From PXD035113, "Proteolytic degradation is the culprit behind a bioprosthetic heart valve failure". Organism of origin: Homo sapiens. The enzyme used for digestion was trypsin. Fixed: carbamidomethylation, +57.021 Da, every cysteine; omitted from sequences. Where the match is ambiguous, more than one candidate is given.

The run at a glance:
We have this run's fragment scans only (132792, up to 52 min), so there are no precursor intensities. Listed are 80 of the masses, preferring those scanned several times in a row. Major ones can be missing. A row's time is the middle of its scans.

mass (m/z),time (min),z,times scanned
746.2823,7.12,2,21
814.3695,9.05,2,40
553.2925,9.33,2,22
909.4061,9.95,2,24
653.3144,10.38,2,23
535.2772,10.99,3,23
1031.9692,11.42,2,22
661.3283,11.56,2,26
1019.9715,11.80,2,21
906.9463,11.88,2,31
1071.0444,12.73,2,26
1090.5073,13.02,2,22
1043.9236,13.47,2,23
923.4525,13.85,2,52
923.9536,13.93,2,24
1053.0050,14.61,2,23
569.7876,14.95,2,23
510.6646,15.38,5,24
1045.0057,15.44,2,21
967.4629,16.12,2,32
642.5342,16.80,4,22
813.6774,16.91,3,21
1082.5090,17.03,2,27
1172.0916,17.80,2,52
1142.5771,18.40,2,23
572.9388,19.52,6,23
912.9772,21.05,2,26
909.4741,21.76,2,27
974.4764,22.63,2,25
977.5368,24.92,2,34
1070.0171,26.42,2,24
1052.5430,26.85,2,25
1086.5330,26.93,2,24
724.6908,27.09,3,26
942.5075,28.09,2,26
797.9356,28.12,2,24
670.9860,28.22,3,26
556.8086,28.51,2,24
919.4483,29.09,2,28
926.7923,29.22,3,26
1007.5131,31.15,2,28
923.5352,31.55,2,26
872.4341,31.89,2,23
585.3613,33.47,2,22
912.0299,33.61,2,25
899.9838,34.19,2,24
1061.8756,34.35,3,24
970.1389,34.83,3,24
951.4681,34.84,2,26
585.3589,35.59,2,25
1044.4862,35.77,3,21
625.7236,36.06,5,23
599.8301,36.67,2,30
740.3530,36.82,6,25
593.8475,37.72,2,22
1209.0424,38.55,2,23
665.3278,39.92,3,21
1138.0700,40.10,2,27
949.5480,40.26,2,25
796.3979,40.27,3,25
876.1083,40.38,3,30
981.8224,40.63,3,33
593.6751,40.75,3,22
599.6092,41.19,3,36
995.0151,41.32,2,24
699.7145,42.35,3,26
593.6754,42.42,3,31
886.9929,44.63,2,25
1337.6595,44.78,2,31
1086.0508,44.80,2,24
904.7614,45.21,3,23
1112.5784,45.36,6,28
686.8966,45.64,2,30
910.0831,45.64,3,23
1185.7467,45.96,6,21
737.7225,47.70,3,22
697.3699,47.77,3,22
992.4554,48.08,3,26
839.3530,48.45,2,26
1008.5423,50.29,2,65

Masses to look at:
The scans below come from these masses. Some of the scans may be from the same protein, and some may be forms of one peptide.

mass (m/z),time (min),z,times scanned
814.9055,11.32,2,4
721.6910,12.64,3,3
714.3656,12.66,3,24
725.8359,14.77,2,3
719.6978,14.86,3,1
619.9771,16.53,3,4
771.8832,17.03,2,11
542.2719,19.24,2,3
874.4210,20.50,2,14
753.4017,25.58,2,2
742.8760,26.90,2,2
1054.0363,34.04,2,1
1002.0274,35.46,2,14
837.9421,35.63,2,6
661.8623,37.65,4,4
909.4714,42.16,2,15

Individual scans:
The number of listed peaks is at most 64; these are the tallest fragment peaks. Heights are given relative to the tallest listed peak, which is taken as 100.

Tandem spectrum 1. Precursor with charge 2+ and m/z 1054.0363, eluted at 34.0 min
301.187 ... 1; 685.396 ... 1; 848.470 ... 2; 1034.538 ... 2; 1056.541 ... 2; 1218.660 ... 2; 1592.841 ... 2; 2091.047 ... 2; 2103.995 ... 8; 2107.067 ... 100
Peak assignments:
ion	m/z
y3	301.187
y6	685.396
y7	848.470
y8	1034.538
y10	1218.660
prec	2107.067
Putative IDs:
#1 ASQSIN(deam)TWLAWYQQKPGK | 55%
#2 ASQ(deam)SINTWLAWYQQKPGK | 20%
#3 ASQSINTWLAWYQQKPGK with an M+1 precursor | 5%
#4 something else | 20%
Source protein: Immunoglobulin kappa light chain (P0DOX7), if the peptide is right

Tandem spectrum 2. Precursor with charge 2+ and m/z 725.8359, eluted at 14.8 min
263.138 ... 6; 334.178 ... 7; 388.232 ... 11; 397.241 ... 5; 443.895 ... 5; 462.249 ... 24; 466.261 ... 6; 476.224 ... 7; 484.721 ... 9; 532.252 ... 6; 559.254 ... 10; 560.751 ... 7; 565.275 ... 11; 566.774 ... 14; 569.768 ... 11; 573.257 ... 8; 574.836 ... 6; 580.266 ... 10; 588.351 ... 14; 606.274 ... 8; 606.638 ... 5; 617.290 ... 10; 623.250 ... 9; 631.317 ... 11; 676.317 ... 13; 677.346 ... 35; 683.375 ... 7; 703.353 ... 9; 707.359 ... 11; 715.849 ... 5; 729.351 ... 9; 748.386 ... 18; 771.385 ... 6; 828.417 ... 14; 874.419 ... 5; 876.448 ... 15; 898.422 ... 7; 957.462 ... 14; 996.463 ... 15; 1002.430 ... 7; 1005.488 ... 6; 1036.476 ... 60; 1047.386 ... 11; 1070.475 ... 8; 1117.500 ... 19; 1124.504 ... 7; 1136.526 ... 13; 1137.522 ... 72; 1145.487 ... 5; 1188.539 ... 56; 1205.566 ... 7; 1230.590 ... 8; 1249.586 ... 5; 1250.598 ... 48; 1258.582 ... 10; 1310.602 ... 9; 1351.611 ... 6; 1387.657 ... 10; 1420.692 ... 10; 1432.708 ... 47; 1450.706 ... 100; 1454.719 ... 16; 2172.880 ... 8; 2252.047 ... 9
Peak assignments:
ion	m/z
b2	263.138
b3	334.178
y10(2+)	559.254
b10(2+)	573.257
b5	623.250
y7	729.351
y8	828.417
y9	957.462
b9-H2O	1070.475
y10	1117.500
b10	1145.487
y11	1188.539
a11	1230.590
b11	1258.582
y12	1351.611
Putative IDs:
#1 VYACEVTHQGLSS | 99%
Source protein: Immunoglobulin kappa light chain (P0DOX7) (or a close relative)

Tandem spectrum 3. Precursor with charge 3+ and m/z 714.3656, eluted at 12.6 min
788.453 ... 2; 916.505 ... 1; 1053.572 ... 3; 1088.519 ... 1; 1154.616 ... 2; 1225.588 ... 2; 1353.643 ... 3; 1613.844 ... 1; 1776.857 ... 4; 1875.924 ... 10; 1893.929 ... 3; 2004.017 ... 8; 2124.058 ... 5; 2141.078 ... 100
Peak assignments:
ion	m/z
y8	788.453
y9	916.505
y10	1053.572
b9	1088.519
y11	1154.616
b10	1225.588
b11	1353.643
y16	1776.857
y17	1875.924
b17	1893.929
y18	2004.017
prec	2141.078
Putative IDs:
#1 HKVYACEVTHQGLSSPVTK | 90%
Source protein: Immunoglobulin kappa light chain (P0DOX7) (or a close relative)

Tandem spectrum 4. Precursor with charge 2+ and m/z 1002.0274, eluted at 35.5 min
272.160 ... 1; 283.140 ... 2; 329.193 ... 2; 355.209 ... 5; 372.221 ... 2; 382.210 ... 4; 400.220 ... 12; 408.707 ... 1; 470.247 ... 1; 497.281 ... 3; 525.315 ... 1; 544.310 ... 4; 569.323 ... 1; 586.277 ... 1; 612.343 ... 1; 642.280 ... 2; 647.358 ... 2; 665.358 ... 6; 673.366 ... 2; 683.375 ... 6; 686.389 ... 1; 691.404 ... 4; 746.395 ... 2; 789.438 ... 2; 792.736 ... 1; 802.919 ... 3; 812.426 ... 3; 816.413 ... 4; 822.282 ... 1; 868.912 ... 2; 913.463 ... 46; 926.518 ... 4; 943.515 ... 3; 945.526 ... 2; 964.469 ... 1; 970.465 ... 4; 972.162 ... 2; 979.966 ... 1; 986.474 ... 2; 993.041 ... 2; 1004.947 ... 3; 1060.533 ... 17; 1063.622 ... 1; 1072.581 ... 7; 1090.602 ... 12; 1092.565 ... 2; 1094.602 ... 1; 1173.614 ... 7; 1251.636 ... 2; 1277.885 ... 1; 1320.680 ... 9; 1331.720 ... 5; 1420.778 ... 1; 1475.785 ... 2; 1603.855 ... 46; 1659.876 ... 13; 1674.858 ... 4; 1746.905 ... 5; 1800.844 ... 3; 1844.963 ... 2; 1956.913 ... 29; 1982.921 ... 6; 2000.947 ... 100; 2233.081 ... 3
Peak assignments:
ion	m/z
int. TVA	272.160
b5-H2O	382.210
b5	400.220
b6	497.281
int. PSVFI	544.310
b8-H2O	665.358
b8	683.375
b9-H2O	812.426
y7	816.413
y8	913.463
b10	943.515
prec-H2O(2+)	993.041
y9	1060.533
b11-H2O	1072.581
b11	1090.602
y10	1173.614
y11	1320.680
y14	1603.855
y15	1674.858
y17	1844.963
Putative IDs:
#1 GTVAAPSVFIFPPSDEQLK | 99%
Source protein: Immunoglobulin kappa light chain (P0DOX7)

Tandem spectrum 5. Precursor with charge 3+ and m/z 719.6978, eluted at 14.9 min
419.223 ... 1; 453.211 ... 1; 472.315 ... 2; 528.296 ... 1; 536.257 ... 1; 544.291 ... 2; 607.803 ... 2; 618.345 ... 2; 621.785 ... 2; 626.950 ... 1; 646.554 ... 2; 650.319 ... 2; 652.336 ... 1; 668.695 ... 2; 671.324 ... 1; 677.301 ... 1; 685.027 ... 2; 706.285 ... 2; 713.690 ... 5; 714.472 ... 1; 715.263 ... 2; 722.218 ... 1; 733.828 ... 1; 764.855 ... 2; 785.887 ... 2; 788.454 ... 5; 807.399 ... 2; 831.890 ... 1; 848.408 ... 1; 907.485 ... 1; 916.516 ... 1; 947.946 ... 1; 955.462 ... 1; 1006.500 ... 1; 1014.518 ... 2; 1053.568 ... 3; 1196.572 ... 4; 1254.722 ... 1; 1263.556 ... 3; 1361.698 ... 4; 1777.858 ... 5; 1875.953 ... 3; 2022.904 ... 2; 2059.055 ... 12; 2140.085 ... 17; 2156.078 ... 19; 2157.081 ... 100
Peak assignments:
ion	m/z
b4	544.291
y6	618.345
prec-H2O(3+)	713.690
y8	788.454
y15(2+)	807.399
b15-H2O(2+)	848.408
y9	916.516
b17(2+)	955.462
y10	1053.568
y17	1875.953
prec	2157.081
Putative IDs:
#1 H(ox)KVYACEVTHQGLSSPVTK | 35%
#2 something else | 65%
Source protein: Immunoglobulin kappa light chain (P0DOX7) (or a close relative), if the peptide is right

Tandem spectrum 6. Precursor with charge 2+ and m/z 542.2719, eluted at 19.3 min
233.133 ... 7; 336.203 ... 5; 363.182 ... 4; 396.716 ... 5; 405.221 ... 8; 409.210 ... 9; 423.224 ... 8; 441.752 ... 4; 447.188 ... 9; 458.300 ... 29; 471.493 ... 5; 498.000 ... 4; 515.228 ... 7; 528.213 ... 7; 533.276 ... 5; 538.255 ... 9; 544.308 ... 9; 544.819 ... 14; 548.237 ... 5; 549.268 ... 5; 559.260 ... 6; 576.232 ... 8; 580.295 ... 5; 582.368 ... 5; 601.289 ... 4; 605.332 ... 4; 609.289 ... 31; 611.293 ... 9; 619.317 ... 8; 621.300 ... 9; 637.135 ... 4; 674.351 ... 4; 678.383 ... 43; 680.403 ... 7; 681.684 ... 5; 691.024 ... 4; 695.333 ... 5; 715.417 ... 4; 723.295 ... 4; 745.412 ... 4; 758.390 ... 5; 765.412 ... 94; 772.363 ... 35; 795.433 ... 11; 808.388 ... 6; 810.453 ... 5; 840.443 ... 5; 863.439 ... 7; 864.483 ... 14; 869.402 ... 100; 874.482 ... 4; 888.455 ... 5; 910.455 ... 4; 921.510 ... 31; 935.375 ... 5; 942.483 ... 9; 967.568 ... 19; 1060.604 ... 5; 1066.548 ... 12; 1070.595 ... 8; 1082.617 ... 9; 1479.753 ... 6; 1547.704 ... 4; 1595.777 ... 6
Peak assignments:
ion	m/z
y3-H2O	405.221
y3	423.224
int. PYAD	447.188
prec-H2O(2+)	533.276
y4	538.255
int. PYADE	576.232
y5	609.289
int. PYADEF	723.295
y6	772.363
y7	869.402
Putative IDs:
#1 LTPYADEFK | 99%
Source protein: Apolipoprotein A-IV (APOA4, P06727)
Likely also present: YGVSGYPTLK/2 at m/z 542.79, with y4 458.300, y6 678.383, y7 765.412, y8 864.483, y9 921.510

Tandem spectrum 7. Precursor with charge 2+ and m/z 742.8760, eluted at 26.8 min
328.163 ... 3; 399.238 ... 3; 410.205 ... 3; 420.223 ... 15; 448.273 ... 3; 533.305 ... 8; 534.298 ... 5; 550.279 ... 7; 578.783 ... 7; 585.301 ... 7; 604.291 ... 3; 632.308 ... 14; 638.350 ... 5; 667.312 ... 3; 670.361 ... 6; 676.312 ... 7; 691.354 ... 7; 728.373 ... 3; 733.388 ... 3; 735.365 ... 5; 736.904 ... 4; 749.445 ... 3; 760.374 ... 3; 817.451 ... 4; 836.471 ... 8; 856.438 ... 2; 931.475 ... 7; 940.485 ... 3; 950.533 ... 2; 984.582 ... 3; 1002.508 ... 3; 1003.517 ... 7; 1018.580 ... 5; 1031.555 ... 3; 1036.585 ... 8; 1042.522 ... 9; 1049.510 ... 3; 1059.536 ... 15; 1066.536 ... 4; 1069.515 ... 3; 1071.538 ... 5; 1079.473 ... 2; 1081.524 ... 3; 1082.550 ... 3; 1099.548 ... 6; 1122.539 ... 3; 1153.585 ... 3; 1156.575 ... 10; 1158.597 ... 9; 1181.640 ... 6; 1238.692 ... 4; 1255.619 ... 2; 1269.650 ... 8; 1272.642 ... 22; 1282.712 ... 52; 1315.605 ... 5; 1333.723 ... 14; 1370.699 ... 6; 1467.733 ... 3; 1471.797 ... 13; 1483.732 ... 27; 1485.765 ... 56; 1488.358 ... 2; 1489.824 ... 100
Peak assignments:
ion	m/z
y4	448.273
y7	749.445
y8	836.471
y10-H2O	1018.580
y10	1036.585
y11-H2O	1181.640
y12	1282.712
Putative IDs:
#1 DST(-h2o)YSLSSTLTLSK | 15%
#2 D(-h2o)STYSLSSTLTLSK | 10%
#3 DS(-h2o)TYSLSSTLTLSK | 10%
#4 DSTYS(-h2o)LSSTLTLSK | 5%
#5 something else | 60%
The fragments leave the site open.
Source protein: Immunoglobulin kappa light chain (P0DOX7) (or a close relative), if the peptide is right

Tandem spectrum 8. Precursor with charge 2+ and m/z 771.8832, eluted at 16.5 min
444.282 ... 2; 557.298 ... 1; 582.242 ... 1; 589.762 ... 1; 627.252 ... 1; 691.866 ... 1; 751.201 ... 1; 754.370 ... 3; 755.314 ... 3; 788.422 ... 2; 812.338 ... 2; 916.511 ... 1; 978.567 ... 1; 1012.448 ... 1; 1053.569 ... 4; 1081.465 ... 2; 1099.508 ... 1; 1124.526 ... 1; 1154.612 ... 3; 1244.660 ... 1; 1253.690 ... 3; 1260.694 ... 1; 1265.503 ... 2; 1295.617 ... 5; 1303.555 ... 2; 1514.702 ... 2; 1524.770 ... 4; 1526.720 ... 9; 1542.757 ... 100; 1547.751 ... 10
Compared with scan 3, this peptide measures about 598.32 Da lighter. The peaks in common include scan 3's y9, y10 and y11. Moved by the same mass: scan 3's b10 to 627.252 (b5 here), b11 to 755.314 (b6 here), b17 to 1295.617 (b12 here).
Peak assignments:
ion	m/z
y4	444.282
b11-H2O(2+)	589.762
b5	627.252
y13(2+)	691.866
b6	755.314
b7	812.338
y9	916.511
b9	1012.448
y10	1053.569
b10-H2O	1081.465
y11	1154.612
y12	1253.690
b12	1295.617
prec	1542.757
Putative IDs:
#1 CEVTHQGLSSPVTK | 99%
Source protein: Immunoglobulin kappa light chain (P0DOX7) (or a close relative)

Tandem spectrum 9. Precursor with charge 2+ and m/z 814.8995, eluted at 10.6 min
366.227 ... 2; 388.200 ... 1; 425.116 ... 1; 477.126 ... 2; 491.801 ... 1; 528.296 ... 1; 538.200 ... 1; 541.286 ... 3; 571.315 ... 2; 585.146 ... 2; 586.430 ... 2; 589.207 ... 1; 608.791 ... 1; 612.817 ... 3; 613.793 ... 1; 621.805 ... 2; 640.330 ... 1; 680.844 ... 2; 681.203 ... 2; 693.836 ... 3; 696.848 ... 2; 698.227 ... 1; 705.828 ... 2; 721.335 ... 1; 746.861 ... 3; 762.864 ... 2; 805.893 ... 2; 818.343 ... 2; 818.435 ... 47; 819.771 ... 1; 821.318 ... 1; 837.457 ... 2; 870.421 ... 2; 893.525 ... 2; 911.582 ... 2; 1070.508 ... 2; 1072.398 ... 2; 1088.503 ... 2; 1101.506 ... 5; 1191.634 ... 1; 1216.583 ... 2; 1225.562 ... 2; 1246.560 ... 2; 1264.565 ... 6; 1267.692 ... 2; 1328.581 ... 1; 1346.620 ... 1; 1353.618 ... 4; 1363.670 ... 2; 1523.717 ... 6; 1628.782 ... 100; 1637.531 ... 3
Relative to scan 3, this peptide measures about 512.29 Da lighter. Recurring here: scan 3's b9, b10 and b11. Shifted by that mass: that scan's y16 to 1264.565 (y11 here).
Peak assignments:
ion	m/z
b4	528.296
b12(2+)	705.828
prec-H2O(2+)	805.893
y8	870.421
b9-H2O	1070.508
b9	1088.503
y10	1101.506
b10	1225.562
y11-H2O	1246.560
y11	1264.565
y12-NH3	1346.620
b11	1353.618
b13	1523.717
Putative IDs:
#1 HKVYACEVTHQGLS | 85%
#2 something else | 15%
Source protein: Immunoglobulin kappa light chain (P0DOX7) (or a close relative)

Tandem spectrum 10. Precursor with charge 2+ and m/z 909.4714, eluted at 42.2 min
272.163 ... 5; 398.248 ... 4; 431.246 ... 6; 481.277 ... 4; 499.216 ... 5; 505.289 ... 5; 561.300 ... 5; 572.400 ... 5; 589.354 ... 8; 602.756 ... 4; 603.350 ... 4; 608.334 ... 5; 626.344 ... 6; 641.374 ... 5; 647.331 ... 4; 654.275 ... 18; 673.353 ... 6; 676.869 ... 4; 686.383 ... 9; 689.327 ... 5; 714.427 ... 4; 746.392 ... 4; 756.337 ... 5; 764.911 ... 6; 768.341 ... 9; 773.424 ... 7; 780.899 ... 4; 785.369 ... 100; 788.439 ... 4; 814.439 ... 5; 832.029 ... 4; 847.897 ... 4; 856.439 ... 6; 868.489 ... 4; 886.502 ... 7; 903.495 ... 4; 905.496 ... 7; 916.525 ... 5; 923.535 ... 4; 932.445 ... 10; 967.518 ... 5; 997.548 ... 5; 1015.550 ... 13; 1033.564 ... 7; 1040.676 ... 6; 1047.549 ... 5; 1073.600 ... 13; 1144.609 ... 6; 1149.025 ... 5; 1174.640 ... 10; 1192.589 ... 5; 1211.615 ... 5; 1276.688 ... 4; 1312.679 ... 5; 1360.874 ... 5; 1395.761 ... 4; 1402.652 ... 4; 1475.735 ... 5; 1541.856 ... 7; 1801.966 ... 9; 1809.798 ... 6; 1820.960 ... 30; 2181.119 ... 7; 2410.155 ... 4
Peak assignments:
ion	m/z
b3	272.163
b7-H2O	608.334
b7	626.344
int. PPSDEQ	654.275
y7-NH3	768.341
b8	773.424
y7	785.369
b9-H2O	868.489
b9	886.502
y8	932.445
b10-H2O	1015.550
b10	1033.564
y10	1192.589
y13	1475.735
Putative IDs:
#1 TVAAPSVFIFPPSDEQL | 90%
Source protein: Immunoglobulin kappa light chain (P0DOX7) (or a close relative)

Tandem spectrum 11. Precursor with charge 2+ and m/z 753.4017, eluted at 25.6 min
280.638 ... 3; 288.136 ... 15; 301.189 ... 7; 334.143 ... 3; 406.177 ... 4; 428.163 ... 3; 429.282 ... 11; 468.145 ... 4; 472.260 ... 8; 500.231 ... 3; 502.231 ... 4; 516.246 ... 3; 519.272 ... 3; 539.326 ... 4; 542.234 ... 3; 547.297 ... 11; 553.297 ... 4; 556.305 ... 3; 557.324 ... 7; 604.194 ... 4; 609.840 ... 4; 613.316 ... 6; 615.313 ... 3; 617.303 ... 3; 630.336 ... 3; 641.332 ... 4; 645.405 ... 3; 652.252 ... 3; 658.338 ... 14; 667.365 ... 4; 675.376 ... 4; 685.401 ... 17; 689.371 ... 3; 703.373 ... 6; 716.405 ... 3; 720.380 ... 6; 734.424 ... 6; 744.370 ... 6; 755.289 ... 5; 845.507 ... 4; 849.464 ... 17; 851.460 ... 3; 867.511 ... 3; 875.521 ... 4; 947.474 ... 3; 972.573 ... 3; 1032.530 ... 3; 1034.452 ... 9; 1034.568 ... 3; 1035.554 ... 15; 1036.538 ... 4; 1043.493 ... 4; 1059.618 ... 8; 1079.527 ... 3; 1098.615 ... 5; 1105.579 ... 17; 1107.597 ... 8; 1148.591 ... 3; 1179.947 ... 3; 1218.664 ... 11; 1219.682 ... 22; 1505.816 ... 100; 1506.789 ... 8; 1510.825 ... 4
Peak assignments:
ion	m/z
b2	288.136
y3	301.189
y4	429.282
b4	472.260
y9(2+)	553.297
y10(2+)	609.840
b5	658.338
y6	685.401
y9	1105.579
y10	1218.664
Putative IDs:
#1 TWLAWYQQKPGK | 99%
Source protein: Immunoglobulin kappa light chain (P0DOX7)

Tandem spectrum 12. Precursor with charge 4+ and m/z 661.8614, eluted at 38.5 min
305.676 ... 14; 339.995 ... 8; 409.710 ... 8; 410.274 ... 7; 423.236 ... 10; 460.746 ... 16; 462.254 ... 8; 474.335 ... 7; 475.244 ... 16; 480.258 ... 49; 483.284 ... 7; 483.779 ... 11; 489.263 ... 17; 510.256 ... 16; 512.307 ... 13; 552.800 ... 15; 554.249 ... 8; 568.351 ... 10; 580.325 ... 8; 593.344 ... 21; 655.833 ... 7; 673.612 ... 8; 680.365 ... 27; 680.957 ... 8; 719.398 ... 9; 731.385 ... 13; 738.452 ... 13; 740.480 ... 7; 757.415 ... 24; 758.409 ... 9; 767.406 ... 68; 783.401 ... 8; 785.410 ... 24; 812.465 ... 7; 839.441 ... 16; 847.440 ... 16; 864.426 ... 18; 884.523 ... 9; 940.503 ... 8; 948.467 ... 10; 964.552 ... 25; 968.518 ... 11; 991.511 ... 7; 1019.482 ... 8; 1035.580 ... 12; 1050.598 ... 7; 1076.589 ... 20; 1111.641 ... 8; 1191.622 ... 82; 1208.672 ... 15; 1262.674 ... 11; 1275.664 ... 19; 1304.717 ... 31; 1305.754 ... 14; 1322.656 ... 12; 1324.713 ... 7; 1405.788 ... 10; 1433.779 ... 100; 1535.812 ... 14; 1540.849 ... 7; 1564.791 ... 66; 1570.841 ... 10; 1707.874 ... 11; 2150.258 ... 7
Peak assignments:
ion	m/z
y7(2+)	462.254
b7-H2O	767.406
b7	785.410
y18(2+)	1035.580
b12	1324.713
y12	1433.779
Putative IDs:
#1 ELQGFIPPLTDLLNGLKMGRFER | 60%
#2 something else | 40%
Source protein: Circadian-associated transcriptional repressor (CIART, Q8N365), if the peptide is right
Likely also present: SLSGPREHIVDLEMLTVSSIGTFR/4 at m/z 661.85, with y3 423.236, y4 480.258, y5 593.344, b8 864.426, b10 1076.589

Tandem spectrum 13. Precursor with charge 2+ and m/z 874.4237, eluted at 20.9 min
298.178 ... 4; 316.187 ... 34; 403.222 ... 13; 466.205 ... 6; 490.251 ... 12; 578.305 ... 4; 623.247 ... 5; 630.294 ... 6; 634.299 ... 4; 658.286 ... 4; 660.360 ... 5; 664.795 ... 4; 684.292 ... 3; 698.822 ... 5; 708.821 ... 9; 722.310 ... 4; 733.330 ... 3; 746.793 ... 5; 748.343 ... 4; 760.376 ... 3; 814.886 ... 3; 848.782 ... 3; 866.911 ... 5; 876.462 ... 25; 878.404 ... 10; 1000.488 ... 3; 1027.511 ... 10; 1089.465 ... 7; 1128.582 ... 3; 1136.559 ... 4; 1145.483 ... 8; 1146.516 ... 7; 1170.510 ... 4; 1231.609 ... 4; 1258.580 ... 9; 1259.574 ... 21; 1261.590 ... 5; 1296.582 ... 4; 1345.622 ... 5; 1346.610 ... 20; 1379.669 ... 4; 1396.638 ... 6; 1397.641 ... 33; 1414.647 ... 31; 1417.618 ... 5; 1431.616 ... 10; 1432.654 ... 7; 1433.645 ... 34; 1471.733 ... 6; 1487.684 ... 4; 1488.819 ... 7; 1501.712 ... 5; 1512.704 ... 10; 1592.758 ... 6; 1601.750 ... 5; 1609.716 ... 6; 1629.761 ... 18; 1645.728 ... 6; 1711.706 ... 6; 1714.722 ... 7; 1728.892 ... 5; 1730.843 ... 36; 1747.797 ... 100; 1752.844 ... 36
Compared with scan 2, the neutral mass is about 297.18 Da heavier. The peaks in common include that scan's b5, b10 and b11. Shifted by that mass: that scan's y10 to 1414.647 (y13 here).
Peak assignments:
ion	m/z
y3-H2O	298.178
y3	316.187
y4	403.222
y5	490.251
b5	623.247
y7	660.360
b12-NH3(2+)	664.795
y13-H2O(2+)	698.822
b6	722.310
b15(2+)	814.886
b10	1145.483
b11	1258.580
b12	1345.622
y13-H2O	1396.638
y13-NH3	1397.641
y13	1414.647
b13	1432.654
b14-NH3	1512.704
Putative IDs:
#1 VYACEVTHQGLSSPVT | 99%
Source protein: Immunoglobulin kappa light chain (P0DOX7) (or a close relative)

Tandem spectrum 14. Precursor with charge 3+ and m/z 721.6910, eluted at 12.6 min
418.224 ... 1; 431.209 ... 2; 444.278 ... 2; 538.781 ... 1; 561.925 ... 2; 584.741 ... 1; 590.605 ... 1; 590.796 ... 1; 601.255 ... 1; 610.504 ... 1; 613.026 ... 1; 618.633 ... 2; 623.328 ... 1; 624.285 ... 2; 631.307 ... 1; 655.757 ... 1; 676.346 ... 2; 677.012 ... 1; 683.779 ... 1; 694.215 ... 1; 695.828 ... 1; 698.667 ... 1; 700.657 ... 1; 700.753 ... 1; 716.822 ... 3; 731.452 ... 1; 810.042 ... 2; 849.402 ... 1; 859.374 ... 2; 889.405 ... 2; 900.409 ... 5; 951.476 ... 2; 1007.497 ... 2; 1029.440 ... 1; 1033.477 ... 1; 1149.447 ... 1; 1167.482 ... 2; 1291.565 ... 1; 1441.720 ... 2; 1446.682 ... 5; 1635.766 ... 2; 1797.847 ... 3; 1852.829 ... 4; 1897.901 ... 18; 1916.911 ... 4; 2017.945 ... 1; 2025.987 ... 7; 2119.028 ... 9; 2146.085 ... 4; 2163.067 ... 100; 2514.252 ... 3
Peak assignments:
ion	m/z
y4	444.278
b10(2+)	624.285
b12(2+)	716.822
b16-NH3(2+)	900.409
y15	1635.766
y17	1897.901
y18	2025.987
Putative IDs:
#1 HKVYACEVTHQGLSSPVTK with a sodium ion in place of a proton (+21.982 Da) (unlocalised) | 40%
#2 something else | 60%
Source protein: Immunoglobulin kappa light chain (P0DOX7) (or a close relative), if the peptide is right

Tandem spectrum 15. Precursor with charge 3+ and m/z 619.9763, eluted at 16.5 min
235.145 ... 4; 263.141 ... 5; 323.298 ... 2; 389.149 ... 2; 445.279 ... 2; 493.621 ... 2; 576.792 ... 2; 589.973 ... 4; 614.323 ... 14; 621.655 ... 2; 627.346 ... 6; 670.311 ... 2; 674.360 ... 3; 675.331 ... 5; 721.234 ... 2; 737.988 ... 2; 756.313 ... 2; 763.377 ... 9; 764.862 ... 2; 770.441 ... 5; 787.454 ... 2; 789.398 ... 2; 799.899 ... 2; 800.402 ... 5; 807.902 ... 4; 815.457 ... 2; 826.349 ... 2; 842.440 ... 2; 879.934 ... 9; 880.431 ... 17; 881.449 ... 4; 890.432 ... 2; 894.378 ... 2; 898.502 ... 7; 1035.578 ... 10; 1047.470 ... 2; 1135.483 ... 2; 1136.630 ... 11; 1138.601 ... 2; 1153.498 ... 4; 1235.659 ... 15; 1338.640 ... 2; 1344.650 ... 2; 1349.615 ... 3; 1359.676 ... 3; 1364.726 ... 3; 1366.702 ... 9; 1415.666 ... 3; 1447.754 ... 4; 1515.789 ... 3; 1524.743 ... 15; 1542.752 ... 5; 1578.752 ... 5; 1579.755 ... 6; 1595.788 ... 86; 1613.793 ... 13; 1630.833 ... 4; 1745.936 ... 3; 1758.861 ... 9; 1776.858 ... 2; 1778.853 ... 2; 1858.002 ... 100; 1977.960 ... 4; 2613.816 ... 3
Peak assignments: nothing assigned
Putative IDs: unknown

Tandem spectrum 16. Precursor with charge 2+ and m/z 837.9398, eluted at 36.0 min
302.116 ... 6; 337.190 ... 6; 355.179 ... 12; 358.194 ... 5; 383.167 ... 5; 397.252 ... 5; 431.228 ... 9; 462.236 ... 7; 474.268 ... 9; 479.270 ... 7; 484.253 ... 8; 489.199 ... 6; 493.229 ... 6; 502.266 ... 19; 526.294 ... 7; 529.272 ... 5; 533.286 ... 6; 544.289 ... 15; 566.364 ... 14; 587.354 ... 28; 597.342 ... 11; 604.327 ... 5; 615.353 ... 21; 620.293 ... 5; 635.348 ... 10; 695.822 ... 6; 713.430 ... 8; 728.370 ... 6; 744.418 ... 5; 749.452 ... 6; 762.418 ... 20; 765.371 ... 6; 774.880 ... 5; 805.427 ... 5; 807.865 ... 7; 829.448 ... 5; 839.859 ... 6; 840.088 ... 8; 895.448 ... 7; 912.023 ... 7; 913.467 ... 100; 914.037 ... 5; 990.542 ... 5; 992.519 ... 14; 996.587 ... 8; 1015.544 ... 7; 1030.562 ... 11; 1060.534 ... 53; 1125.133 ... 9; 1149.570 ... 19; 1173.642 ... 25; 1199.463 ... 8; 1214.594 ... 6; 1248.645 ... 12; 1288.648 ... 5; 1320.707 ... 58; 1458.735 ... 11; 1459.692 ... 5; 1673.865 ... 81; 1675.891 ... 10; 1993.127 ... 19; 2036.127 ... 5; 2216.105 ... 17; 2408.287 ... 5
Relative to scan 4, this peptide measures about 328.18 Da lighter. Recurring here: scan 4's y8, y9 and y11. Moved by the same mass: that scan's b10 to 615.353 (b6 here), b11 to 762.418 (b7 here).
Peak assignments:
ion	m/z
b4-H2O	337.190
int. PSVF	431.228
b5-H2O	484.253
b5	502.266
a6	587.354
b6-H2O	597.342
b6	615.353
b7-H2O	744.418
b7	762.418
y8-H2O	895.448
y8	913.467
y9	1060.534
y11	1320.707
Putative IDs:
#1 APSVFIFPPSDEQLK | 90%
Source protein: Immunoglobulin kappa light chain (P0DOX7) (or a close relative)

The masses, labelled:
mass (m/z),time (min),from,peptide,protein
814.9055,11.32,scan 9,HKVYACEVTHQGLS,Immunoglobulin kappa light chain (P0DOX7) (or a close relative)
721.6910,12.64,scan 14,HKVYACEVTHQGLSSPVTK with a sodium ion in place of a proton (+21.982 Da) (unlocalised) (only a guess),"Immunoglobulin kappa light chain (P0DOX7) (or a close relative), if the peptide is right"
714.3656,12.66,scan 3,HKVYACEVTHQGLSSPVTK,Immunoglobulin kappa light chain (P0DOX7) (or a close relative)
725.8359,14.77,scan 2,VYACEVTHQGLSS,Immunoglobulin kappa light chain (P0DOX7) (or a close relative)
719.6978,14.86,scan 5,H(ox)KVYACEVTHQGLSSPVTK (only a guess),"Immunoglobulin kappa light chain (P0DOX7) (or a close relative), if the peptide is right"
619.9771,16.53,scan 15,unknown,-
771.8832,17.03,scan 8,CEVTHQGLSSPVTK,Immunoglobulin kappa light chain (P0DOX7) (or a close relative)
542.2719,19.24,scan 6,LTPYADEFK,APOA4
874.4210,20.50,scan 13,VYACEVTHQGLSSPVT,Immunoglobulin kappa light chain (P0DOX7) (or a close relative)
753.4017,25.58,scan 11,TWLAWYQQKPGK,Immunoglobulin kappa light chain (P0DOX7)
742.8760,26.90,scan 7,DST(-h2o)YSLSSTLTLSK (only a guess),"Immunoglobulin kappa light chain (P0DOX7) (or a close relative), if the peptide is right"
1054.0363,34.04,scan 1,ASQSIN(deam)TWLAWYQQKPGK (uncertain),"Immunoglobulin kappa light chain (P0DOX7), if the peptide is right"
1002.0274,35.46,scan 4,GTVAAPSVFIFPPSDEQLK,Immunoglobulin kappa light chain (P0DOX7)
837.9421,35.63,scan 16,APSVFIFPPSDEQLK,Immunoglobulin kappa light chain (P0DOX7) (or a close relative)
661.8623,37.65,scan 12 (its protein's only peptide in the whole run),ELQGFIPPLTDLLNGLKMGRFER (uncertain),"CIART, if the peptide is right (rests on one peptide)"
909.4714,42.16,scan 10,TVAAPSVFIFPPSDEQL,Immunoglobulin kappa light chain (P0DOX7) (or a close relative)

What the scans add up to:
- Scans 2, 3, 4, 8, 9, 10, 11, 13 and 16: 9 peptides of Immunoglobulin kappa light chain (P0DOX7). These scans cover residues 31-42, 108-126 and 189-207 of its 214 residues. 7 of the peptides could also come from a close relative. Scans 1, 5, 7 and 14 may belong here too.